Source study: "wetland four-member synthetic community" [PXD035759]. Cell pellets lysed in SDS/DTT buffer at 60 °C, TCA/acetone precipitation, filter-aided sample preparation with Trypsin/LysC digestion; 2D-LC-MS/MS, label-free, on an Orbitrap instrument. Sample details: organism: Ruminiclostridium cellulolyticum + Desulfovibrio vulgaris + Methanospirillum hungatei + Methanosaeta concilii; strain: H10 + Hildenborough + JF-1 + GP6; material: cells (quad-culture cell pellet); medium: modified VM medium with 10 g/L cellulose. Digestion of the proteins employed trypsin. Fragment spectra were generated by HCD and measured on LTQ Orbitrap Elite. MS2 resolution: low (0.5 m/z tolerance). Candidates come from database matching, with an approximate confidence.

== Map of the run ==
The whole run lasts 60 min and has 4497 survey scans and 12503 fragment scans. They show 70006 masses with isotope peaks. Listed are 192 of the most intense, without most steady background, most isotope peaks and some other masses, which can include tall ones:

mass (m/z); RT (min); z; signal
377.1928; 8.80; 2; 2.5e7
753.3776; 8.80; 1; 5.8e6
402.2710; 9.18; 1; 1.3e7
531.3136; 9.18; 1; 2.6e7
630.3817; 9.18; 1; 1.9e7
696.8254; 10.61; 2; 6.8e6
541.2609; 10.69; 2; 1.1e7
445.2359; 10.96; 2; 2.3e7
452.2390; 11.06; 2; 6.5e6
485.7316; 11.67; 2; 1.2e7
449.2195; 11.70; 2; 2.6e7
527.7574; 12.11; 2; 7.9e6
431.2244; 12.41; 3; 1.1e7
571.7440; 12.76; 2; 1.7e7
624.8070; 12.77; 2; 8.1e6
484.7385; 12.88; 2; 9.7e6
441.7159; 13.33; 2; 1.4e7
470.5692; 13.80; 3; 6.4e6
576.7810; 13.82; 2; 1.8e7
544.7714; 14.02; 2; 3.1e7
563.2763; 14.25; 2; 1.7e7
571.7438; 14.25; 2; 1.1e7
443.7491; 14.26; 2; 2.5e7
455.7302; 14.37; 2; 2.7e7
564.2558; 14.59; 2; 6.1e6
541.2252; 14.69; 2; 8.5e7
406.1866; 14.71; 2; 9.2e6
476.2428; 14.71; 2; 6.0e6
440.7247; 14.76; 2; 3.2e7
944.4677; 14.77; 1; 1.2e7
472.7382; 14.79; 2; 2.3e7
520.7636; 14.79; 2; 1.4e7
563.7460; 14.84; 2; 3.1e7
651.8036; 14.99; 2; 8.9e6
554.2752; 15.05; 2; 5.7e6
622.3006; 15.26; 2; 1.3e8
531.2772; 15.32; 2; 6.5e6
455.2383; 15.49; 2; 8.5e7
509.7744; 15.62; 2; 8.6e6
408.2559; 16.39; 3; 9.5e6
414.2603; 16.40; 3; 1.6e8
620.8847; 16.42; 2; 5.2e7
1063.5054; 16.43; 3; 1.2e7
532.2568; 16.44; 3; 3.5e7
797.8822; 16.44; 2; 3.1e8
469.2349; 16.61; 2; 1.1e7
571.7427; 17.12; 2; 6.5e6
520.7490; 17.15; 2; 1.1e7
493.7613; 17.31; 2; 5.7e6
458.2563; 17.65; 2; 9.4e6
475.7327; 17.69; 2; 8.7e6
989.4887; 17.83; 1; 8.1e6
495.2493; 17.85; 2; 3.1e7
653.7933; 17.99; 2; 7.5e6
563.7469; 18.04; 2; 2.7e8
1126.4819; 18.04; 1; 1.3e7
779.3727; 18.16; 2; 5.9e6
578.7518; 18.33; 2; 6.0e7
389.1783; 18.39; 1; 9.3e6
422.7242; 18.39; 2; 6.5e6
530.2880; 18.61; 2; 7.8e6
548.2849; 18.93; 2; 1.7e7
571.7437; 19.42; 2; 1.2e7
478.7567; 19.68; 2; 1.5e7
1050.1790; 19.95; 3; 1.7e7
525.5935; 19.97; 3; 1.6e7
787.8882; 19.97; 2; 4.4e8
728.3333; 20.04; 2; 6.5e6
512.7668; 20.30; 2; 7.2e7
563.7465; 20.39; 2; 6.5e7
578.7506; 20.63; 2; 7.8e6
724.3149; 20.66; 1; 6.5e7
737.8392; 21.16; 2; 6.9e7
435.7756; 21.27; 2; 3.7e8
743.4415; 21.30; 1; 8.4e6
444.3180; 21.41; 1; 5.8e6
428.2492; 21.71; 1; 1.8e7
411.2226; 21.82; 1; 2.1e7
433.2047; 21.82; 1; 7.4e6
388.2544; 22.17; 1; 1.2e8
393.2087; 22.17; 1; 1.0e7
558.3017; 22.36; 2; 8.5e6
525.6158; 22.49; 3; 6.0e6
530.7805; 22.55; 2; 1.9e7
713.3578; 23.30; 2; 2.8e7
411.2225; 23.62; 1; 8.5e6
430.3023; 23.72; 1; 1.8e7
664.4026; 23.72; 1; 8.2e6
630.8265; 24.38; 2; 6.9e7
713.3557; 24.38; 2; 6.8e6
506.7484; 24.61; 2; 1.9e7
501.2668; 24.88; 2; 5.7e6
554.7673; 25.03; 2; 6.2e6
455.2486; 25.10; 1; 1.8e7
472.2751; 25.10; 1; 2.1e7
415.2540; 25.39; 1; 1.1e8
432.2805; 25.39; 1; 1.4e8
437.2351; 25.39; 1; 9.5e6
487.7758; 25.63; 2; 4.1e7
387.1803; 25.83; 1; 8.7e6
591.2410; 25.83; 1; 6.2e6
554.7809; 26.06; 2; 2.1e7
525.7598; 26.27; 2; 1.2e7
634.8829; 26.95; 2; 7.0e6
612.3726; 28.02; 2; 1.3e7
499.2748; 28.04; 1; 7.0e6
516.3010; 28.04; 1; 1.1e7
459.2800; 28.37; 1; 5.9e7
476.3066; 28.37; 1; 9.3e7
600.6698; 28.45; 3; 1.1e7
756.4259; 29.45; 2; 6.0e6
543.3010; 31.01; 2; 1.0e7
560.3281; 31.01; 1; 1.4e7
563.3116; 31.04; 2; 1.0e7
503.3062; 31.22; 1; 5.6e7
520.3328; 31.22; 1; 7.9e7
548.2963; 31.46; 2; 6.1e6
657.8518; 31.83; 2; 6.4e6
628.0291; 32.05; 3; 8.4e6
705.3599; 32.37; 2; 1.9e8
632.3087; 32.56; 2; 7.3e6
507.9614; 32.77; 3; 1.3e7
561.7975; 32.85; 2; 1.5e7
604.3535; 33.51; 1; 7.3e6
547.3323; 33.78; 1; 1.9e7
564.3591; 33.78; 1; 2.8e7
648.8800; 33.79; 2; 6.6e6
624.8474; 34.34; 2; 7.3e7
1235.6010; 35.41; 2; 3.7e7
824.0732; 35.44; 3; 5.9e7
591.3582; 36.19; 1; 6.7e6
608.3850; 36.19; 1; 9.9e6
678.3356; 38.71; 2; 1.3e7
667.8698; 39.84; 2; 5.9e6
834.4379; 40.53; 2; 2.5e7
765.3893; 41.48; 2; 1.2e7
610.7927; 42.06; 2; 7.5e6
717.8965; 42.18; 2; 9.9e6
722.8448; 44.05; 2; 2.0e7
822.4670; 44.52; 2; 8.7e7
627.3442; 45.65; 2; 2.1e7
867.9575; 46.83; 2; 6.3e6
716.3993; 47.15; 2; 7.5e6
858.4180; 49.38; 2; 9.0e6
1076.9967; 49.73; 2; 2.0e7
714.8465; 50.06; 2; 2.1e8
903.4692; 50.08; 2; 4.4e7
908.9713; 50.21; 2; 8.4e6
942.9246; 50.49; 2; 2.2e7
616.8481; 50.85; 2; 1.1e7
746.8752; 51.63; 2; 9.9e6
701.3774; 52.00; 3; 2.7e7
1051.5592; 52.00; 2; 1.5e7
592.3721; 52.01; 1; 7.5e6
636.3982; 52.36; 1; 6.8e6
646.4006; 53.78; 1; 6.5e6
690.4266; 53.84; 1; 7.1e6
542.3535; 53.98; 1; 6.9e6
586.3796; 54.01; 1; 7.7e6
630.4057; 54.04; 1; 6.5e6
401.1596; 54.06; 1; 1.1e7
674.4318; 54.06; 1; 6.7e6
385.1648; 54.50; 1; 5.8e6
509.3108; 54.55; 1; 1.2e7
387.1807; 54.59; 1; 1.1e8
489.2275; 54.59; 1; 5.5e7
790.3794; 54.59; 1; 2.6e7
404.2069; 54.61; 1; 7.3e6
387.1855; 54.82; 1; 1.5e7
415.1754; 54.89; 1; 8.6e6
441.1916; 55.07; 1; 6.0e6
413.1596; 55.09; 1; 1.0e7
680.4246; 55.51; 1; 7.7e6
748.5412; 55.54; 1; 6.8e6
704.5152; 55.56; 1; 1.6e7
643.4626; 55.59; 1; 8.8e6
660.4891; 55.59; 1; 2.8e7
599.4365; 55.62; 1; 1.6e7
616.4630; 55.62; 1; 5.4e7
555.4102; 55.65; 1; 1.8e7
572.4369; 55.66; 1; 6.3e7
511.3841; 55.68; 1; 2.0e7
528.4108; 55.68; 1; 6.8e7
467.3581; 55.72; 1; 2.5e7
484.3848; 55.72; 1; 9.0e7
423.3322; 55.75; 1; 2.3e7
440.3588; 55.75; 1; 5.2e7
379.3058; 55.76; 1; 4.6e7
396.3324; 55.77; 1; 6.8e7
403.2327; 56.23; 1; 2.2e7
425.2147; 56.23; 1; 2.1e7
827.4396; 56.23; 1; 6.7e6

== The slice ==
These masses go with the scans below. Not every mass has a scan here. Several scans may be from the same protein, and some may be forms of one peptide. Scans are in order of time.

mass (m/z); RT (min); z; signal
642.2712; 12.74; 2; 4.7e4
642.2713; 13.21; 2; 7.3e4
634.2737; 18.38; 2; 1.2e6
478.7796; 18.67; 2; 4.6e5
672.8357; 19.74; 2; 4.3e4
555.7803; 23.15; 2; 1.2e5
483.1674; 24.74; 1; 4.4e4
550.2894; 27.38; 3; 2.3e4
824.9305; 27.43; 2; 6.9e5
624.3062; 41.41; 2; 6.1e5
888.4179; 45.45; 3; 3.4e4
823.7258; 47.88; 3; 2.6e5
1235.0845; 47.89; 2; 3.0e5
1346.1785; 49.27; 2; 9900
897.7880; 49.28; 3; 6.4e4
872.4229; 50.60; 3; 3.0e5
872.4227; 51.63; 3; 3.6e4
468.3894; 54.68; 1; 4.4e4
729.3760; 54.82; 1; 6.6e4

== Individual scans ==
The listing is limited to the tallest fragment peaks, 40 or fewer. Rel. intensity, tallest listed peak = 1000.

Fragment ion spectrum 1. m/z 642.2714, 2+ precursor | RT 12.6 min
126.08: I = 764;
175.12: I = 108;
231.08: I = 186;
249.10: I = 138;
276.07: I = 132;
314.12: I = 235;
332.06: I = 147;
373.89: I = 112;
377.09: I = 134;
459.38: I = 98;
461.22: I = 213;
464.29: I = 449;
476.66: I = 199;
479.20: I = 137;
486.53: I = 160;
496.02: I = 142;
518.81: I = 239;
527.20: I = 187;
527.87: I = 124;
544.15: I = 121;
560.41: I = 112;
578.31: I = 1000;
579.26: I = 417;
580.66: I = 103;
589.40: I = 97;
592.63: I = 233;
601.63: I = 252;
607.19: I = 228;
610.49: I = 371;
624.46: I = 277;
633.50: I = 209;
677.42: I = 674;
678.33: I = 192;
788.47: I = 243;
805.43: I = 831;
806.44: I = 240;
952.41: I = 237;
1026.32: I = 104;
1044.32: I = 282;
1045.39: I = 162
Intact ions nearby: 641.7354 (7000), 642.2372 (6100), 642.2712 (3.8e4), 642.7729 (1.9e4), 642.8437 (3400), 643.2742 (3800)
Ranking:
  DDTM(ox)QVNGTMR (99%)
Explained peaks:
126.08: I = 764 <unknown>;
175.12: I = 108 <y1>;
231.08: I = 186 <b2>;
249.10: I = 138 <unknown>;
276.07: I = 132 <unknown>;
314.12: I = 235 <b3-H2O>;
332.06: I = 147 <b3>;
373.89: I = 112 <unknown>;
377.09: I = 134 <unknown>;
459.38: I = 98 <unknown>;
461.22: I = 213 <b4-H2O>;
464.29: I = 449 <y4>;
476.66: I = 199 <y8^2>;
479.20: I = 137 <b4>;
486.53: I = 160 <unknown>;
496.02: I = 142 <unknown>;
518.81: I = 239 <unknown>;
527.20: I = 187 <y9^2>;
527.87: I = 124 <unknown>;
544.15: I = 121 <unknown>;
560.41: I = 112 <unknown>;
578.31: I = 1000 <y5>;
579.26: I = 417 <y5 13C>;
580.66: I = 103 <unknown>;
589.40: I = 97 <unknown>;
592.63: I = 233 <unknown>;
601.63: I = 252 <unknown>;
607.19: I = 228 <b5>;
610.49: I = 371 <unknown>;
624.46: I = 277 <unknown>;
633.50: I = 209 <parent-H2O^2>;
677.42: I = 674 <y6>;
678.33: I = 192 <y6 13C>;
788.47: I = 243 <unknown>;
805.43: I = 831 <y7>;
806.44: I = 240 <y7 13C>;
952.41: I = 237 <y8>;
1026.32: I = 104 <unknown>;
1044.32: I = 282 <unknown>;
1045.39: I = 162 <unknown>

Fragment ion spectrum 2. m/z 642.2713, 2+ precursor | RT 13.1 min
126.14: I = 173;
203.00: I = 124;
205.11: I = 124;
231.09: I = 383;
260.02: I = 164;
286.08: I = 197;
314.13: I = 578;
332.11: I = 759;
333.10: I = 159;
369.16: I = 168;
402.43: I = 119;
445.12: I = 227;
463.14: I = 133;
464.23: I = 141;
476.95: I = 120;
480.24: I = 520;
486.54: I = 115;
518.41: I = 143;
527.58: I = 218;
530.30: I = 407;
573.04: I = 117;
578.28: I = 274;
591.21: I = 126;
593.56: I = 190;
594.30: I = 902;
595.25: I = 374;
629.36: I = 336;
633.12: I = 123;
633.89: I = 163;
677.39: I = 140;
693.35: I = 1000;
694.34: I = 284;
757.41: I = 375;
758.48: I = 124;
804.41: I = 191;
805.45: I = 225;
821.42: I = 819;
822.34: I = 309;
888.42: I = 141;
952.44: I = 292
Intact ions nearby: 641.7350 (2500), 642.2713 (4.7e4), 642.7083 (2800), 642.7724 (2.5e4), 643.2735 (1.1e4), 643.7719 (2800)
The same precursor as scan 1 and at about the same time. A modification may sit on another residue here, which would move the fragments between the two sites. The peaks in common include scan 1's b2, b3, y8 and y8^2.
Ranking:
  DDTMQVNGTM(ox)R (99%)
Explained peaks:
126.14: I = 173 <unknown>;
203.00: I = 124 <a2>;
205.11: I = 124 <unknown>;
231.09: I = 383 <b2>;
260.02: I = 164 <unknown>;
286.08: I = 197 <unknown>;
314.13: I = 578 <b3-H2O>;
332.11: I = 759 <b3>;
333.10: I = 159 <unknown>;
369.16: I = 168 <unknown>;
402.43: I = 119 <unknown>;
445.12: I = 227 <b4-H2O>;
463.14: I = 133 <b4>;
464.23: I = 141 <unknown>;
476.95: I = 120 <y8^2>;
480.24: I = 520 <y4>;
486.54: I = 115 <unknown>;
518.41: I = 143 <y9-H2O^2>;
527.58: I = 218 <unknown>;
530.30: I = 407 <unknown>;
573.04: I = 117 <unknown>;
578.28: I = 274 <unknown>;
591.21: I = 126 <b5>;
593.56: I = 190 <unknown>;
594.30: I = 902 <y5>;
595.25: I = 374 <y5 13C>;
629.36: I = 336 <unknown>;
633.12: I = 123 <parent-H2O^2>;
633.89: I = 163 <unknown>;
677.39: I = 140 <unknown>;
693.35: I = 1000 <y6>;
694.34: I = 284 <y6 13C>;
757.41: I = 375 <unknown>;
758.48: I = 124 <unknown>;
804.41: I = 191 <b7 or y7-NH3>;
805.45: I = 225 <unknown>;
821.42: I = 819 <y7>;
822.34: I = 309 <y7 13C>;
888.42: I = 141 <unknown>;
952.44: I = 292 <y8>

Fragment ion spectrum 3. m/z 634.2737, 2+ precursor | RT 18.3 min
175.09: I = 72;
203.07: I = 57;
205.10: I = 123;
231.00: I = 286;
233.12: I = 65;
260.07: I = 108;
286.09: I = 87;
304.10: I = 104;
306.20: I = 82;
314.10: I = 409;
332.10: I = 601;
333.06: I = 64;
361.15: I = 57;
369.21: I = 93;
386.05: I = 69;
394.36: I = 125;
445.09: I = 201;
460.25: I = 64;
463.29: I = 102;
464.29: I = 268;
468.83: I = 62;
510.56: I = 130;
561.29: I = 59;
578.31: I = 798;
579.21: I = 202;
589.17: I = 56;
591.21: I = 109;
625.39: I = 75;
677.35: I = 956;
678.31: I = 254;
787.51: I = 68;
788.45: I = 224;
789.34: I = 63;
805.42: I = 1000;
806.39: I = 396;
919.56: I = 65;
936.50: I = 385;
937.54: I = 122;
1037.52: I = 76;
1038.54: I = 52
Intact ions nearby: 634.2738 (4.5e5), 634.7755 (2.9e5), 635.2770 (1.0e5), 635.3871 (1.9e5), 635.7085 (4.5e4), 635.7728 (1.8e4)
Against scan 2, this peptide measures about 16.00 Da lighter. Shared peaks include that scan's b2, b3, b4 and b5. Shifted by that mass: scan 2's y4 to 464.29, y5 to 578.31, y6 to 677.35, y7 to 805.42, y8 to 936.50.
Ranking:
  DDTMQVNGTMR (99%)
Explained peaks:
175.09: I = 72 <y1>;
203.07: I = 57 <a2>;
205.10: I = 123 <unknown>;
231.00: I = 286 <b2>;
233.12: I = 65 <unknown>;
260.07: I = 108 <unknown>;
286.09: I = 87 <unknown>;
304.10: I = 104 <a3>;
306.20: I = 82 <y2>;
314.10: I = 409 <b3-H2O>;
332.10: I = 601 <b3>;
333.06: I = 64 <unknown>;
361.15: I = 57 <unknown>;
369.21: I = 93 <unknown>;
386.05: I = 69 <unknown>;
394.36: I = 125 <y7-H2O^2>;
445.09: I = 201 <b4-H2O>;
460.25: I = 64 <unknown>;
463.29: I = 102 <b4>;
464.29: I = 268 <y4>;
468.83: I = 62 <y8^2>;
510.56: I = 130 <unknown>;
561.29: I = 59 <y5-NH3>;
578.31: I = 798 <y5>;
579.21: I = 202 <y5 13C>;
589.17: I = 56 <unknown>;
591.21: I = 109 <b5>;
625.39: I = 75 <parent-H2O^2>;
677.35: I = 956 <y6>;
678.31: I = 254 <y6 13C>;
787.51: I = 68 <y7-H2O>;
788.45: I = 224 <y7-NH3>;
789.34: I = 63 <y7-NH3 13C>;
805.42: I = 1000 <y7>;
806.39: I = 396 <y7 13C>;
919.56: I = 65 <y8-NH3>;
936.50: I = 385 <y8>;
937.54: I = 122 <y8 13C>;
1037.52: I = 76 <y9>;
1038.54: I = 52 <y9 13C>

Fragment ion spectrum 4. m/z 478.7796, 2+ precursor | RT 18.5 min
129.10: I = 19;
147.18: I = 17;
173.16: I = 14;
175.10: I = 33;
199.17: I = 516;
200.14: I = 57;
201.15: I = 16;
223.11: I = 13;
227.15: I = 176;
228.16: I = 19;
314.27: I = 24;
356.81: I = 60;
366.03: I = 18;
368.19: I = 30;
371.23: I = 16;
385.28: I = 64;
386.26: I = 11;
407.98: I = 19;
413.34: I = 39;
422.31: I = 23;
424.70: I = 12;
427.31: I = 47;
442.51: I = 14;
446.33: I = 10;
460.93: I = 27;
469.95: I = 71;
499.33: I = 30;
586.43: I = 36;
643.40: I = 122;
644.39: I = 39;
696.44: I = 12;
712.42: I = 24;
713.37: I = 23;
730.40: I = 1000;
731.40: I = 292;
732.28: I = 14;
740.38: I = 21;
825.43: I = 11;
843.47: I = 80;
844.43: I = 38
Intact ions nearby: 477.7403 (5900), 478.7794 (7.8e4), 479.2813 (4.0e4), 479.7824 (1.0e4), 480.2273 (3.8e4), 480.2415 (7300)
Ranking:
  LLSGSNPIR (99%)
Explained peaks:
129.10: I = 19 <unknown>;
147.18: I = 17 <unknown>;
173.16: I = 14 <unknown>;
175.10: I = 33 <y1>;
199.17: I = 516 <a2>;
200.14: I = 57 <unknown>;
201.15: I = 16 <unknown>;
223.11: I = 13 <unknown>;
227.15: I = 176 <b2>;
228.16: I = 19 <unknown>;
314.27: I = 24 <b3>;
356.81: I = 60 <y7-H2O^2>;
366.03: I = 18 <unknown>;
368.19: I = 30 <y3-NH3>;
371.23: I = 16 <b4>;
385.28: I = 64 <y3>;
386.26: I = 11 <y3 13C>;
407.98: I = 19 <unknown>;
413.34: I = 39 <y8-H2O^2>;
422.31: I = 23 <y8^2>;
424.70: I = 12 <unknown>;
427.31: I = 47 <unknown>;
442.51: I = 14 <unknown>;
446.33: I = 10 <unknown>;
460.93: I = 27 <unknown>;
469.95: I = 71 <parent-H2O^2>;
499.33: I = 30 <y4>;
586.43: I = 36 <y5>;
643.40: I = 122 <y6>;
644.39: I = 39 <y6 13C>;
696.44: I = 12 <unknown>;
712.42: I = 24 <y7-H2O>;
713.37: I = 23 <unknown>;
730.40: I = 1000 <y7>;
731.40: I = 292 <y7 13C>;
732.28: I = 14 <unknown>;
740.38: I = 21 <unknown>;
825.43: I = 11 <unknown>;
843.47: I = 80 <y8>;
844.43: I = 38 <y8 13C>

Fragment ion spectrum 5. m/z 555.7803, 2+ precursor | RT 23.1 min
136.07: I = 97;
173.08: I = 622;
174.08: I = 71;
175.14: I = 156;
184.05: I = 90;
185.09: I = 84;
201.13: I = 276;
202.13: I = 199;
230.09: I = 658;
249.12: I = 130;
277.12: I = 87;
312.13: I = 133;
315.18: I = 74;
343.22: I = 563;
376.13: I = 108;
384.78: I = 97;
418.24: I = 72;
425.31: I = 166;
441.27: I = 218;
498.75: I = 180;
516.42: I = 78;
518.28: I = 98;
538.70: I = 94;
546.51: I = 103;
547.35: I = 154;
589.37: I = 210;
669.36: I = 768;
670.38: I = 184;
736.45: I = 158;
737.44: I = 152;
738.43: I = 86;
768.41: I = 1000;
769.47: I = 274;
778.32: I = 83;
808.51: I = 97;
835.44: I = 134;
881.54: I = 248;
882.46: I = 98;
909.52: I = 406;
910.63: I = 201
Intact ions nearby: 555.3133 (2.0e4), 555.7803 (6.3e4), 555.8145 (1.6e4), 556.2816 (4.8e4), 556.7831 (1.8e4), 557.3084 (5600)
Ranking:
  NDIVDELHR (99%)
Explained peaks:
136.07: I = 97 <unknown>;
173.08: I = 622 <unknown>;
174.08: I = 71 <unknown>;
175.14: I = 156 <y1>;
184.05: I = 90 <unknown>;
185.09: I = 84 <unknown>;
201.13: I = 276 <unknown>;
202.13: I = 199 <unknown>;
230.09: I = 658 <b2>;
249.12: I = 130 <unknown>;
277.12: I = 87 <unknown>;
312.13: I = 133 <y2>;
315.18: I = 74 <a3>;
343.22: I = 563 <b3>;
376.13: I = 108 <unknown>;
384.78: I = 97 <y6^2>;
418.24: I = 72 <unknown>;
425.31: I = 166 <y3>;
441.27: I = 218 <y7^2>;
498.75: I = 180 <y8^2>;
516.42: I = 78 <unknown>;
518.28: I = 98 <unknown>;
538.70: I = 94 <unknown>;
546.51: I = 103 <unknown>;
547.35: I = 154 <unknown>;
589.37: I = 210 <unknown>;
669.36: I = 768 <y5>;
670.38: I = 184 <y5 13C>;
736.45: I = 158 <unknown>;
737.44: I = 152 <unknown>;
738.43: I = 86 <unknown>;
768.41: I = 1000 <y6>;
769.47: I = 274 <y6 13C>;
778.32: I = 83 <unknown>;
808.51: I = 97 <unknown>;
835.44: I = 134 <unknown>;
881.54: I = 248 <y7>;
882.46: I = 98 <y7 13C>;
909.52: I = 406 <unknown>;
910.63: I = 201 <unknown>

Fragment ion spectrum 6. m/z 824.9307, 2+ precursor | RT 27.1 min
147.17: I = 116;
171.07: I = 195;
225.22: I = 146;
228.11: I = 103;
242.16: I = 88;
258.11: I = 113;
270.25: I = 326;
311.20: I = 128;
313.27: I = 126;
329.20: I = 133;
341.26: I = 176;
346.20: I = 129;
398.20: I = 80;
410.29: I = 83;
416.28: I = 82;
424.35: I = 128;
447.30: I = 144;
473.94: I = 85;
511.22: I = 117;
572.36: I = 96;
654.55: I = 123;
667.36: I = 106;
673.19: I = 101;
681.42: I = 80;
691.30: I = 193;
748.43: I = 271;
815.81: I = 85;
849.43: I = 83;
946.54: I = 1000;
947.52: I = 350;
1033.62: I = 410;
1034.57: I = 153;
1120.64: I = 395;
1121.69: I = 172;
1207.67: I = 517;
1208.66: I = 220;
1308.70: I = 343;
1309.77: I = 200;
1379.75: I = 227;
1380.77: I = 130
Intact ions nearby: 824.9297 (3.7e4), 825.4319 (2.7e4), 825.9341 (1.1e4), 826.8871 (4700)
Ranking:
  IGVATSSSPTGPFTAQK (99%)
Explained peaks:
147.17: I = 116 <y1>;
171.07: I = 195 <b2>;
225.22: I = 146 <unknown>;
228.11: I = 103 <unknown>;
242.16: I = 88 <a3>;
258.11: I = 113 <y2-NH3>;
270.25: I = 326 <b3>;
311.20: I = 128 <unknown>;
313.27: I = 126 <a4>;
329.20: I = 133 <y3-NH3>;
341.26: I = 176 <b4>;
346.20: I = 129 <y3>;
398.20: I = 80 <unknown>;
410.29: I = 83 <unknown>;
416.28: I = 82 <y8-H2O^2>;
424.35: I = 128 <b5-H2O>;
447.30: I = 144 <y4>;
473.94: I = 85 <y9^2>;
511.22: I = 117 <b6-H2O>;
572.36: I = 96 <unknown>;
654.55: I = 123 <unknown>;
667.36: I = 106 <unknown>;
673.19: I = 101 <unknown>;
681.42: I = 80 <y14-H2O^2>;
691.30: I = 193 <y6>;
748.43: I = 271 <y7>;
815.81: I = 85 <parent-H2O^2>;
849.43: I = 83 <y8>;
946.54: I = 1000 <y9>;
947.52: I = 350 <y9 13C>;
1033.62: I = 410 <y10>;
1034.57: I = 153 <y10 13C>;
1120.64: I = 395 <y11>;
1121.69: I = 172 <y11 13C>;
1207.67: I = 517 <y12>;
1208.66: I = 220 <y12 13C>;
1308.70: I = 343 <y13>;
1309.77: I = 200 <y13 13C>;
1379.75: I = 227 <y14>;
1380.77: I = 130 <y14 13C>

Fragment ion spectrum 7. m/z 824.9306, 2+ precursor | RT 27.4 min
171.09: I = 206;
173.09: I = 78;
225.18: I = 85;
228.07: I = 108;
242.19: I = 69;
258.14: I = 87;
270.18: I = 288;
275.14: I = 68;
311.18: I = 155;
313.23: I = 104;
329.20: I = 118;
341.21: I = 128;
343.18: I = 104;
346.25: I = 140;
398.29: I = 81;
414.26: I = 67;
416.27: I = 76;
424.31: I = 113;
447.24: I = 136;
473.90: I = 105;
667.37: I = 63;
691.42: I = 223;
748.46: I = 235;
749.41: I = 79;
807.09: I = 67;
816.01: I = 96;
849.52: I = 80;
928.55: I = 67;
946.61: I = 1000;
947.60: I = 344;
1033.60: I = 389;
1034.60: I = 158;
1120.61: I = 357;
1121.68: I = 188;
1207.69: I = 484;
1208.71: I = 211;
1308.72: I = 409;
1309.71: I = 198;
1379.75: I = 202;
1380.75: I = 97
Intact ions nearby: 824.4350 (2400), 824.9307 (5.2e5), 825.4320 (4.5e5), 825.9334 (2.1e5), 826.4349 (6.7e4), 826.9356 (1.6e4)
The same precursor as scan 6 and at about the same time. Shared peaks include scan 6's y8, y9, y9^2, y10, y11, y12, y13 and y14.
Ranking:
  IGVATSSSPTGPFTAQK (99%)
Explained peaks:
171.09: I = 206 <b2>;
173.09: I = 78 <unknown>;
225.18: I = 85 <unknown>;
228.07: I = 108 <unknown>;
242.19: I = 69 <a3>;
258.14: I = 87 <y2-NH3>;
270.18: I = 288 <b3>;
275.14: I = 68 <y2>;
311.18: I = 155 <unknown>;
313.23: I = 104 <a4>;
329.20: I = 118 <y3-NH3>;
341.21: I = 128 <b4>;
343.18: I = 104 <unknown>;
346.25: I = 140 <y3>;
398.29: I = 81 <unknown>;
414.26: I = 67 <a5>;
416.27: I = 76 <y8-H2O^2>;
424.31: I = 113 <b5-H2O>;
447.24: I = 136 <y4>;
473.90: I = 105 <y9^2>;
667.37: I = 63 <unknown>;
691.42: I = 223 <y6>;
748.46: I = 235 <y7>;
749.41: I = 79 <y7 13C>;
807.09: I = 67 <unknown>;
816.01: I = 96 <parent-H2O^2>;
849.52: I = 80 <y8>;
928.55: I = 67 <y9-H2O>;
946.61: I = 1000 <y9>;
947.60: I = 344 <y9 13C>;
1033.60: I = 389 <y10>;
1034.60: I = 158 <y10 13C>;
1120.61: I = 357 <y11>;
1121.68: I = 188 <y11 13C>;
1207.69: I = 484 <y12>;
1208.71: I = 211 <y12 13C>;
1308.72: I = 409 <y13>;
1309.71: I = 198 <y13 13C>;
1379.75: I = 202 <y14>;
1380.75: I = 97 <y14 13C>

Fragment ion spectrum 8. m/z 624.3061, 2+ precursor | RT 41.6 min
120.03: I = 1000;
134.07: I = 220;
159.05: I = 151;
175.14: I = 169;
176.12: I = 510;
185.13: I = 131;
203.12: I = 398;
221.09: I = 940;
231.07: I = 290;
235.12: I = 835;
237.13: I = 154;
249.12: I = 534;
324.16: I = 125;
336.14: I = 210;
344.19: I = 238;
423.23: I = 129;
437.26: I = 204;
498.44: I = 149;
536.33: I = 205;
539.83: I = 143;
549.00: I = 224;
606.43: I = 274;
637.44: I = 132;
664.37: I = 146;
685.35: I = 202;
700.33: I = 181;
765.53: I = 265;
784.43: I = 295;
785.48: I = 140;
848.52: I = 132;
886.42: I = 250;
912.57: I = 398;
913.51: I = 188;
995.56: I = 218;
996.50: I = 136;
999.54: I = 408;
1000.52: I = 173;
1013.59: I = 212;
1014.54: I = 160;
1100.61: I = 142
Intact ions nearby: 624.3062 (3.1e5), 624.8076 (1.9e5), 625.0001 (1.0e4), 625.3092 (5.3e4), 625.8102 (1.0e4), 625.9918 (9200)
Ranking:
  FTLWHVQTTD (99%)
Explained peaks:
120.03: I = 1000 <unknown>;
134.07: I = 220 <y1>;
159.05: I = 151 <imm(W)>;
175.14: I = 169 <unknown>;
176.12: I = 510 <unknown>;
185.13: I = 131 <unknown>;
203.12: I = 398 <unknown>;
221.09: I = 940 <a2>;
231.07: I = 290 <b2-H2O>;
235.12: I = 835 <y2>;
237.13: I = 154 <unknown>;
249.12: I = 534 <b2>;
324.16: I = 125 <unknown>;
336.14: I = 210 <y3>;
344.19: I = 238 <b3-H2O>;
423.23: I = 129 <unknown>;
437.26: I = 204 <unknown>;
498.44: I = 149 <unknown>;
536.33: I = 205 <unknown>;
539.83: I = 143 <unknown>;
549.00: I = 224 <unknown>;
606.43: I = 274 <unknown>;
637.44: I = 132 <unknown>;
664.37: I = 146 <unknown>;
685.35: I = 202 <b5>;
700.33: I = 181 <y6>;
765.53: I = 265 <unknown>;
784.43: I = 295 <b6>;
785.48: I = 140 <b6 13C>;
848.52: I = 132 <unknown>;
886.42: I = 250 <y7>;
912.57: I = 398 <b7>;
913.51: I = 188 <b7 13C>;
995.56: I = 218 <b8-H2O>;
996.50: I = 136 <unknown>;
999.54: I = 408 <y8>;
1000.52: I = 173 <y8 13C>;
1013.59: I = 212 <b8>;
1014.54: I = 160 <b8 13C>;
1100.61: I = 142 <y9>

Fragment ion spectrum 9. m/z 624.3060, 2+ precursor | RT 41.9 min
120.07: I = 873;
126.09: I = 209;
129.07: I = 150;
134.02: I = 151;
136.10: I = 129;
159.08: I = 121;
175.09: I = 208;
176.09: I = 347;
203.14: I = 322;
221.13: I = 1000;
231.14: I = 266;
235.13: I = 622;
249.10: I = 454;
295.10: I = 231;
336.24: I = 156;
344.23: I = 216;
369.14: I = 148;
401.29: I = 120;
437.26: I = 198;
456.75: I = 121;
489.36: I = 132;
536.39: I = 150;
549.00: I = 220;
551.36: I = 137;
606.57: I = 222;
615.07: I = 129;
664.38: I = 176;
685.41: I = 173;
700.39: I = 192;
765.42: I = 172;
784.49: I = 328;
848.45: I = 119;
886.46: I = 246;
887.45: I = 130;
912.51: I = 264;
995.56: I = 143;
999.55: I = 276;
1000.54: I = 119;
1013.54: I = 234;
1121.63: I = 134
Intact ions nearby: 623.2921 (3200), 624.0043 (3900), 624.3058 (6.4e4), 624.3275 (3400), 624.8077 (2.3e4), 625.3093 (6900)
Same precursor as scan 8 and at about the same time. Recurring here: scan 8's b7, b8, y1, y2, y3, y6, y7 and y8.
Ranking:
  FTLWHVQTTD (99%)
Explained peaks:
120.07: I = 873 <unknown>;
126.09: I = 209 <unknown>;
129.07: I = 150 <unknown>;
134.02: I = 151 <y1>;
136.10: I = 129 <unknown>;
159.08: I = 121 <imm(W)>;
175.09: I = 208 <unknown>;
176.09: I = 347 <unknown>;
203.14: I = 322 <unknown>;
221.13: I = 1000 <a2>;
231.14: I = 266 <b2-H2O>;
235.13: I = 622 <y2>;
249.10: I = 454 <b2>;
295.10: I = 231 <unknown>;
336.24: I = 156 <y3>;
344.23: I = 216 <b3-H2O>;
369.14: I = 148 <unknown>;
401.29: I = 120 <unknown>;
437.26: I = 198 <unknown>;
456.75: I = 121 <b7^2>;
489.36: I = 132 <unknown>;
536.39: I = 150 <unknown>;
549.00: I = 220 <unknown>;
551.36: I = 137 <unknown>;
606.57: I = 222 <unknown>;
615.07: I = 129 <unknown>;
664.38: I = 176 <unknown>;
685.41: I = 173 <b5>;
700.39: I = 192 <y6>;
765.42: I = 172 <unknown>;
784.49: I = 328 <b6>;
848.45: I = 119 <unknown>;
886.46: I = 246 <y7>;
887.45: I = 130 <y7 13C>;
912.51: I = 264 <b7>;
995.56: I = 143 <b8-H2O>;
999.55: I = 276 <y8>;
1000.54: I = 119 <y8 13C>;
1013.54: I = 234 <b8>;
1121.63: I = 134 <unknown>

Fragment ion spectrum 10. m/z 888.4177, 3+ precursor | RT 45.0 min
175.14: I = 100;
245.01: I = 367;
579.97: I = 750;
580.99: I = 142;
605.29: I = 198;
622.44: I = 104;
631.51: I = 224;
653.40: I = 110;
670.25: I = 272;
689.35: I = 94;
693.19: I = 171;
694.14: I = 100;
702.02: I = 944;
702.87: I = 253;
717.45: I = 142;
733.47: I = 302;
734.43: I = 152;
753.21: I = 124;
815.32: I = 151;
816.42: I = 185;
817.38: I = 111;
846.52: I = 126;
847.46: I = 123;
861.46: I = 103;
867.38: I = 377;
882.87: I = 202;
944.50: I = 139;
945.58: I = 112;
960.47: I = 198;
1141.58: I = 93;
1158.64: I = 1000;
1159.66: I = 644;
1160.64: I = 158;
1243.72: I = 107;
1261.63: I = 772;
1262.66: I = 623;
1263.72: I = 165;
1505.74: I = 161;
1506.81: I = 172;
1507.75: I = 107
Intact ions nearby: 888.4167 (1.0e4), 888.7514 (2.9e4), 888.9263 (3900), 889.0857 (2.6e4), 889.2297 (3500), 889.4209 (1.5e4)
Ranking:
  FTLW(diox)HVQTTDPM(ox)PTNIQSDIDR (75%)
Explained peaks:
175.14: I = 100 <y1>;
245.01: I = 367 <unknown>;
579.97: I = 750 <y10^2>;
580.99: I = 142 <unknown>;
605.29: I = 198 <y5>;
622.44: I = 104 <unknown>;
631.51: I = 224 <b10^2>;
653.40: I = 110 <y11^2>;
670.25: I = 272 <unknown>;
689.35: I = 94 <a5>;
693.19: I = 171 <unknown>;
694.14: I = 100 <unknown>;
702.02: I = 944 <y12^2>;
702.87: I = 253 <unknown>;
717.45: I = 142 <b5>;
733.47: I = 302 <y6>;
734.43: I = 152 <y6 13C>;
753.21: I = 124 <b12^2>;
815.32: I = 151 <unknown>;
816.42: I = 185 <b6>;
817.38: I = 111 <b6 13C>;
846.52: I = 126 <y7>;
847.46: I = 123 <unknown>;
861.46: I = 103 <unknown>;
867.38: I = 377 <unknown>;
882.87: I = 202 <unknown>;
944.50: I = 139 <b7>;
945.58: I = 112 <unknown>;
960.47: I = 198 <y8>;
1141.58: I = 93 <y10-NH3>;
1158.64: I = 1000 <y10>;
1159.66: I = 644 <y10 13C>;
1160.64: I = 158 <unknown>;
1243.72: I = 107 <unknown>;
1261.63: I = 772 <b10>;
1262.66: I = 623 <b10 13C>;
1263.72: I = 165 <unknown>;
1505.74: I = 161 <b12>;
1506.81: I = 172 <b12 13C>;
1507.75: I = 107 <unknown>

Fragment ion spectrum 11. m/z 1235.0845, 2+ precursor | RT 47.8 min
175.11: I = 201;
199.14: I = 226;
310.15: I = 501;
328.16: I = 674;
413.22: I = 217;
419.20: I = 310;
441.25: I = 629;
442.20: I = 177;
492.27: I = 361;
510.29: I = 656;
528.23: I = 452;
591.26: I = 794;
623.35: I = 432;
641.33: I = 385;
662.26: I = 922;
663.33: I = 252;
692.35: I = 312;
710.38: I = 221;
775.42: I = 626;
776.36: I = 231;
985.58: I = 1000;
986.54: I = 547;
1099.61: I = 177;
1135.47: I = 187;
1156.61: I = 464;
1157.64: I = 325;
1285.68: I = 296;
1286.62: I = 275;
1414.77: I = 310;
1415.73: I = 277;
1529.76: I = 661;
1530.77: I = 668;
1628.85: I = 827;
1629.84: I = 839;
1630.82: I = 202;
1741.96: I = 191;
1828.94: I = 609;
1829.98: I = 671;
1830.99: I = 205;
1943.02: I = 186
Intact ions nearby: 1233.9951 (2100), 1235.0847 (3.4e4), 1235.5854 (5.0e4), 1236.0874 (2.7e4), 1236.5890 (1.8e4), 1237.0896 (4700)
Ranking:
  EAPTEISIVDEEGNPILAGDEDR (99%)
Explained peaks:
175.11: I = 201 <y1>;
199.14: I = 226 <unknown>;
310.15: I = 501 <unknown>;
328.16: I = 674 <unknown>;
413.22: I = 217 <unknown>;
419.20: I = 310 <y3>;
441.25: I = 629 <unknown>;
442.20: I = 177 <unknown>;
492.27: I = 361 <unknown>;
510.29: I = 656 <b5-H2O>;
528.23: I = 452 <b5>;
591.26: I = 794 <y5>;
623.35: I = 432 <b6-H2O>;
641.33: I = 385 <b6>;
662.26: I = 922 <y6>;
663.33: I = 252 <y6 13C>;
692.35: I = 312 <unknown>;
710.38: I = 221 <b7-H2O>;
775.42: I = 626 <y7>;
776.36: I = 231 <y7 13C>;
985.58: I = 1000 <y9>;
986.54: I = 547 <y9 13C>;
1099.61: I = 177 <y10>;
1135.47: I = 187 <y21^2>;
1156.61: I = 464 <y11>;
1157.64: I = 325 <y11 13C>;
1285.68: I = 296 <y12>;
1286.62: I = 275 <y12 13C>;
1414.77: I = 310 <y13>;
1415.73: I = 277 <y13 13C>;
1529.76: I = 661 <y14>;
1530.77: I = 668 <y14 13C>;
1628.85: I = 827 <y15>;
1629.84: I = 839 <y15 13C>;
1630.82: I = 202 <unknown>;
1741.96: I = 191 <y16>;
1828.94: I = 609 <y17>;
1829.98: I = 671 <y17 13C>;
1830.99: I = 205 <unknown>;
1943.02: I = 186 <unknown>

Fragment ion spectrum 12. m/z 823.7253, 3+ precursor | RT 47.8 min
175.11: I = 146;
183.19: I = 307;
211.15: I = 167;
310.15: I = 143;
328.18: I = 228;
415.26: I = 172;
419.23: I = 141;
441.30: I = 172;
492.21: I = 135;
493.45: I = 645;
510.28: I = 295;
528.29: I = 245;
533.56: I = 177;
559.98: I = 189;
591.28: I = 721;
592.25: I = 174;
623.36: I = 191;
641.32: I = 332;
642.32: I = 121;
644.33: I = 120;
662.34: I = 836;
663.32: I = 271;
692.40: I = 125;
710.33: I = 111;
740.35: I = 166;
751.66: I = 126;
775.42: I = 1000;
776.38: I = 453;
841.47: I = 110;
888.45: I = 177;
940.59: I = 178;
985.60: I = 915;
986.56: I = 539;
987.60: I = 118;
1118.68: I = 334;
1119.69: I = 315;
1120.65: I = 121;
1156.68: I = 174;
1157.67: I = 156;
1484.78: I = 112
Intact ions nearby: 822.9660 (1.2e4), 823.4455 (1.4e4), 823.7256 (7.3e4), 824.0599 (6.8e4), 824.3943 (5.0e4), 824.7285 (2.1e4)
Same neutral mass as scan 11, in a different charge state and at about the same time. Shared peaks include that scan's b6, y1, y3, y5, y6, y7, y9 and y11.
Ranking:
  EAPTEISIVDEEGNPILAGDEDR (99%)
Explained peaks:
175.11: I = 146 <y1>;
183.19: I = 307 <b2-H2O>;
211.15: I = 167 <unknown>;
310.15: I = 143 <unknown>;
328.18: I = 228 <unknown>;
415.26: I = 172 <unknown>;
419.23: I = 141 <y3>;
441.30: I = 172 <unknown>;
492.21: I = 135 <unknown>;
493.45: I = 645 <y9^2>;
510.28: I = 295 <b5-H2O>;
528.29: I = 245 <b5>;
533.56: I = 177 <unknown>;
559.98: I = 189 <unknown>;
591.28: I = 721 <y5>;
592.25: I = 174 <y5 13C>;
623.36: I = 191 <b6-H2O>;
641.32: I = 332 <b6>;
642.32: I = 121 <b6 13C>;
644.33: I = 120 <y6-H2O>;
662.34: I = 836 <y6>;
663.32: I = 271 <y6 13C>;
692.40: I = 125 <unknown>;
710.33: I = 111 <b7-H2O>;
740.35: I = 166 <unknown>;
751.66: I = 126 <unknown>;
775.42: I = 1000 <y7>;
776.38: I = 453 <y7 13C>;
841.47: I = 110 <b8>;
888.45: I = 177 <y8>;
940.59: I = 178 <b9>;
985.60: I = 915 <y9>;
986.56: I = 539 <y9 13C>;
987.60: I = 118 <unknown>;
1118.68: I = 334 <unknown>;
1119.69: I = 315 <unknown>;
1120.65: I = 121 <unknown>;
1156.68: I = 174 <y11>;
1157.67: I = 156 <y11 13C>;
1484.78: I = 112 <b14>

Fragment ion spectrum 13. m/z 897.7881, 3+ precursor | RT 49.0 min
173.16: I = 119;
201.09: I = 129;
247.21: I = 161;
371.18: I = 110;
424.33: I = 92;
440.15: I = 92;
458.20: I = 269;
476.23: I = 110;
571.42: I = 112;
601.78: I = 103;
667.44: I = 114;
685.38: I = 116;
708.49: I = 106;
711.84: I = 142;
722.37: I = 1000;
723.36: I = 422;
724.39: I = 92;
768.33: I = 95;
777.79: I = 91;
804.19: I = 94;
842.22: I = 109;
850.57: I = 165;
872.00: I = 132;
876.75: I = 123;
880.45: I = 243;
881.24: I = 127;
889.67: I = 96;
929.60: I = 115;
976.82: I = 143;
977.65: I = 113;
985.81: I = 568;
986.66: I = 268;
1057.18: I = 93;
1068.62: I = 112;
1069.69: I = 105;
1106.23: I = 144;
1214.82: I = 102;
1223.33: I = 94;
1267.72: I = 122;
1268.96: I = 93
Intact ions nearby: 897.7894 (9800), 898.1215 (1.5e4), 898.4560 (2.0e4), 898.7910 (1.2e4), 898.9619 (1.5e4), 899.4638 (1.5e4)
Ranking:
  IGVATSSSPTGPFTAQKEPIPGSFSID (60%)
Explained peaks:
173.16: I = 119 <unknown>;
201.09: I = 129 <unknown>;
247.21: I = 161 <y2>;
371.18: I = 110 <unknown>;
424.33: I = 92 <b5-H2O>;
440.15: I = 92 <unknown>;
458.20: I = 269 <unknown>;
476.23: I = 110 <unknown>;
571.42: I = 112 <unknown>;
601.78: I = 103 <b13^2>;
667.44: I = 114 <unknown>;
685.38: I = 116 <b8-H2O>;
708.49: I = 106 <unknown>;
711.84: I = 142 <unknown>;
722.37: I = 1000 <y7>;
723.36: I = 422 <y7 13C>;
724.39: I = 92 <unknown>;
768.33: I = 95 <unknown>;
777.79: I = 91 <unknown>;
804.19: I = 94 <unknown>;
842.22: I = 109 <unknown>;
850.57: I = 165 <unknown>;
872.00: I = 132 <unknown>;
876.75: I = 123 <unknown>;
880.45: I = 243 <b18^2>;
881.24: I = 127 <unknown>;
889.67: I = 96 <unknown>;
929.60: I = 115 <unknown>;
976.82: I = 143 <unknown>;
977.65: I = 113 <unknown>;
985.81: I = 568 <b20^2>;
986.66: I = 268 <unknown>;
1057.18: I = 93 <unknown>;
1068.62: I = 112 <unknown>;
1069.69: I = 105 <unknown>;
1106.23: I = 144 <b23^2>;
1214.82: I = 102 <unknown>;
1223.33: I = 94 <b25^2>;
1267.72: I = 122 <unknown>;
1268.96: I = 93 <unknown>

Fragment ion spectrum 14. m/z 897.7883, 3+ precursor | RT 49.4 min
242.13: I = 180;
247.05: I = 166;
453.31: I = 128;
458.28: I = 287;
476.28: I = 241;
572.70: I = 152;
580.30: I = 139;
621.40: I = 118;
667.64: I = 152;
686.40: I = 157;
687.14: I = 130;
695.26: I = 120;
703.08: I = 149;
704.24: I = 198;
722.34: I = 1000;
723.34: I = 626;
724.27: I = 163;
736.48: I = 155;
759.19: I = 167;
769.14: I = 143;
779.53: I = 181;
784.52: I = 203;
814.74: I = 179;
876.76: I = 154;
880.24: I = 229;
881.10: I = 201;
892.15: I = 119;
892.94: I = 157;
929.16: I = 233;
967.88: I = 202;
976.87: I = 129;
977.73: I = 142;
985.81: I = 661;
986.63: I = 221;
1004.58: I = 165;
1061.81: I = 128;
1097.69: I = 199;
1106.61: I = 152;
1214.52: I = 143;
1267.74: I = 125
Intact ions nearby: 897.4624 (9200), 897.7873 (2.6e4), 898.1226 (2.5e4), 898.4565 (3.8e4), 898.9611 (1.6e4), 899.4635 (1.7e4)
Ranking:
  IGVATSSSPTGPFTAQKEPIPGSFSID (90%)
Explained peaks:
242.13: I = 180 <a3>;
247.05: I = 166 <y2>;
453.31: I = 128 <unknown>;
458.28: I = 287 <unknown>;
476.28: I = 241 <unknown>;
572.70: I = 152 <unknown>;
580.30: I = 139 <unknown>;
621.40: I = 118 <unknown>;
667.64: I = 152 <unknown>;
686.40: I = 157 <unknown>;
687.14: I = 130 <unknown>;
695.26: I = 120 <y13^2>;
703.08: I = 149 <unknown>;
704.24: I = 198 <y7-H2O>;
722.34: I = 1000 <y7>;
723.34: I = 626 <unknown>;
724.27: I = 163 <unknown>;
736.48: I = 155 <y14-H2O^2>;
759.19: I = 167 <unknown>;
769.14: I = 143 <unknown>;
779.53: I = 181 <unknown>;
784.52: I = 203 <unknown>;
814.74: I = 179 <unknown>;
876.76: I = 154 <unknown>;
880.24: I = 229 <unknown>;
881.10: I = 201 <unknown>;
892.15: I = 119 <parent-H2O^3>;
892.94: I = 157 <unknown>;
929.16: I = 233 <b19^2>;
967.88: I = 202 <unknown>;
976.87: I = 129 <unknown>;
977.73: I = 142 <unknown>;
985.81: I = 661 <b20^2>;
986.63: I = 221 <unknown>;
1004.58: I = 165 <unknown>;
1061.81: I = 128 <unknown>;
1097.69: I = 199 <unknown>;
1106.61: I = 152 <unknown>;
1214.52: I = 143 <unknown>;
1267.74: I = 125 <unknown>

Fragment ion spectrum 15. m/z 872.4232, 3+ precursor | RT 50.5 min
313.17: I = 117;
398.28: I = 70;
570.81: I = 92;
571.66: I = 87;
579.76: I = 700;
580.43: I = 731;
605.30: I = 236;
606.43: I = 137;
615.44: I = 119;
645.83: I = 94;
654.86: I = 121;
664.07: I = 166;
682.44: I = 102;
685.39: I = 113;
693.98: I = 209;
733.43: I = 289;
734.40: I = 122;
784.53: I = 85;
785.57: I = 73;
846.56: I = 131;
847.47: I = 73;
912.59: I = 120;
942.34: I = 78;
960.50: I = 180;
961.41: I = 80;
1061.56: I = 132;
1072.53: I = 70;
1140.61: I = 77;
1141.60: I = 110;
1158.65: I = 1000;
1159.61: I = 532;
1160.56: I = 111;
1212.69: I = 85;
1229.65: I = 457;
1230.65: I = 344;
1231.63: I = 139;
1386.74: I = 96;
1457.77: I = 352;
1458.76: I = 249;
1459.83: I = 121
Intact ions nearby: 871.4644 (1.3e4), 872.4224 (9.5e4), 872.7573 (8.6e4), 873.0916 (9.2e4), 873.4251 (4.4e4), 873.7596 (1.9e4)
Against scan 8, the neutral mass is about 1367.65 Da heavier. Shared peaks include that scan's b5, b6 and b7.
Ranking:
  FTLWHVQTTDPMPTNIQSDIDR (99%)
Explained peaks:
313.17: I = 117 <unknown>;
398.28: I = 70 <unknown>;
570.81: I = 92 <unknown>;
571.66: I = 87 <unknown>;
579.76: I = 700 <y10^2>;
580.43: I = 731 <unknown>;
605.30: I = 236 <y5>;
606.43: I = 137 <unknown>;
615.44: I = 119 <b10^2>;
645.83: I = 94 <unknown>;
654.86: I = 121 <b11-H2O^2>;
664.07: I = 166 <b11^2>;
682.44: I = 102 <unknown>;
685.39: I = 113 <b5>;
693.98: I = 209 <y12^2>;
733.43: I = 289 <y6>;
734.40: I = 122 <y6 13C>;
784.53: I = 85 <b6>;
785.57: I = 73 <unknown>;
846.56: I = 131 <y7>;
847.47: I = 73 <y7 13C>;
912.59: I = 120 <b7>;
942.34: I = 78 <b16^2>;
960.50: I = 180 <y8>;
961.41: I = 80 <y8 13C>;
1061.56: I = 132 <y9>;
1072.53: I = 70 <unknown>;
1140.61: I = 77 <y10-H2O>;
1141.60: I = 110 <y10-NH3>;
1158.65: I = 1000 <y10>;
1159.61: I = 532 <y10 13C>;
1160.56: I = 111 <unknown>;
1212.69: I = 85 <unknown>;
1229.65: I = 457 <b10>;
1230.65: I = 344 <b10 13C>;
1231.63: I = 139 <unknown>;
1386.74: I = 96 <y12>;
1457.77: I = 352 <b12>;
1458.76: I = 249 <b12 13C>;
1459.83: I = 121 <unknown>

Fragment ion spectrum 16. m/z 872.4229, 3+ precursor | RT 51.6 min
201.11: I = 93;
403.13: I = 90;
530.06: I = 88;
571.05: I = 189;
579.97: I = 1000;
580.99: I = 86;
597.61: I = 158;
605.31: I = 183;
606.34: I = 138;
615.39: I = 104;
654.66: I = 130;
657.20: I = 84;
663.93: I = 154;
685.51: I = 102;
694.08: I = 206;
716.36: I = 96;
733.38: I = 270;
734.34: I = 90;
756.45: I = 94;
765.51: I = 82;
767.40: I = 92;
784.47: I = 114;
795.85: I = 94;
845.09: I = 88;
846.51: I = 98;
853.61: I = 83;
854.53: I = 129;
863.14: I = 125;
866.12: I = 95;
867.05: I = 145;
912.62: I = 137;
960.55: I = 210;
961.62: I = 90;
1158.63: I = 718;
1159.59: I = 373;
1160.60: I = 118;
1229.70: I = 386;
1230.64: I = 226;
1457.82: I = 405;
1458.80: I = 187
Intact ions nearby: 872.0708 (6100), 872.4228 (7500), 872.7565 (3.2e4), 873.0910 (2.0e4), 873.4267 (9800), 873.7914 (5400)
Same precursor as scan 15. Recurring here: that scan's b12, y5, y6, y7, y8, y10, y10^2 and y12^2.
Ranking:
  FTLWHVQTTDPMPTNIQSDIDR (99%)
Explained peaks:
201.11: I = 93 <unknown>;
403.13: I = 90 <unknown>;
530.06: I = 88 <unknown>;
571.05: I = 189 <unknown>;
579.97: I = 1000 <y10^2>;
580.99: I = 86 <unknown>;
597.61: I = 158 <unknown>;
605.31: I = 183 <y5>;
606.34: I = 138 <unknown>;
615.39: I = 104 <b10^2>;
654.66: I = 130 <unknown>;
657.20: I = 84 <unknown>;
663.93: I = 154 <b11^2>;
685.51: I = 102 <b5>;
694.08: I = 206 <y12^2>;
716.36: I = 96 <y6-NH3>;
733.38: I = 270 <y6>;
734.34: I = 90 <y6 13C>;
756.45: I = 94 <a6>;
765.51: I = 82 <unknown>;
767.40: I = 92 <unknown>;
784.47: I = 114 <b6>;
795.85: I = 94 <unknown>;
845.09: I = 88 <unknown>;
846.51: I = 98 <y7>;
853.61: I = 83 <unknown>;
854.53: I = 129 <unknown>;
863.14: I = 125 <unknown>;
866.12: I = 95 <unknown>;
867.05: I = 145 <unknown>;
912.62: I = 137 <b7>;
960.55: I = 210 <y8>;
961.62: I = 90 <y8 13C>;
1158.63: I = 718 <y10>;
1159.59: I = 373 <y10 13C>;
1160.60: I = 118 <unknown>;
1229.70: I = 386 <b10>;
1230.64: I = 226 <b10 13C>;
1457.82: I = 405 <b12>;
1458.80: I = 187 <b12 13C>

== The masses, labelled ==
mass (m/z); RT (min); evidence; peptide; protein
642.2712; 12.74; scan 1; DDTM(ox)QVNGTMR; Peptidase S74 domain-containing protein (B8I241)
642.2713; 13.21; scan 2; DDTMQVNGTM(ox)R; Peptidase S74 domain-containing protein (B8I241)
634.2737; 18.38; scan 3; DDTMQVNGTMR; Peptidase S74 domain-containing protein (B8I241)
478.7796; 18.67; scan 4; LLSGSNPIR; Peptidase S74 domain-containing protein (B8I241)
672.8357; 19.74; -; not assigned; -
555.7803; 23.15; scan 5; NDIVDELHR; Peptidase S74 domain-containing protein (B8I241)
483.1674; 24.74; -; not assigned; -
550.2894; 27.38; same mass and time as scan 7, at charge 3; IGVATSSSPTGPFTAQK; Glycoside hydrolase family 43 (B8I6V0)
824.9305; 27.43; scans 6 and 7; IGVATSSSPTGPFTAQK; Glycoside hydrolase family 43 (B8I6V0)
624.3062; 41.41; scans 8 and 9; FTLWHVQTTD; Extracellular solute-binding protein family 1 (B8HZZ0)
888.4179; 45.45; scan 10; FTLW(diox)HVQTTDPM(ox)PTNIQSDIDR (uncertain); Extracellular solute-binding protein family 1 (B8HZZ0), if the peptide is right
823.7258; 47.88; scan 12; EAPTEISIVDEEGNPILAGDEDR; Glycoside hydrolase family 43 (B8I6V0)
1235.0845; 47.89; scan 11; EAPTEISIVDEEGNPILAGDEDR; Glycoside hydrolase family 43 (B8I6V0)
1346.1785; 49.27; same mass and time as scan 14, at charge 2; IGVATSSSPTGPFTAQKEPIPGSFSID; Glycoside hydrolase family 43 (B8I6V0)
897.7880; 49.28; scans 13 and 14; IGVATSSSPTGPFTAQKEPIPGSFSID; Glycoside hydrolase family 43 (B8I6V0)
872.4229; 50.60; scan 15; FTLWHVQTTDPMPTNIQSDIDR; Extracellular solute-binding protein family 1 (B8HZZ0)
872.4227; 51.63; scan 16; FTLWHVQTTDPMPTNIQSDIDR; Extracellular solute-binding protein family 1 (B8HZZ0)
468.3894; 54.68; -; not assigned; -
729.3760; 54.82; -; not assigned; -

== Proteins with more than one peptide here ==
- Scans 1, 2, 3, 4 and 5: 3 peptides of Peptidase S74 domain-containing protein (Ccel_1515, B8I241). These scans cover residues 355-363, 463-473 and 627-635 of its 873 residues.
- Scans 6, 7, 11, 12 and 14: 3 peptides of Glycoside hydrolase family 43 (Ccel_2614, B8I6V0). These scans cover residues 113-139 and 200-222 of its 326 residues. Scan 13 may belong here too.
- Scans 8, 9, 15 and 16: 2 peptides of Extracellular solute-binding protein family 1 (Ccel_1133, B8HZZ0). These scans cover residues 58-79 of its 451 residues. Scan 10 may belong here too.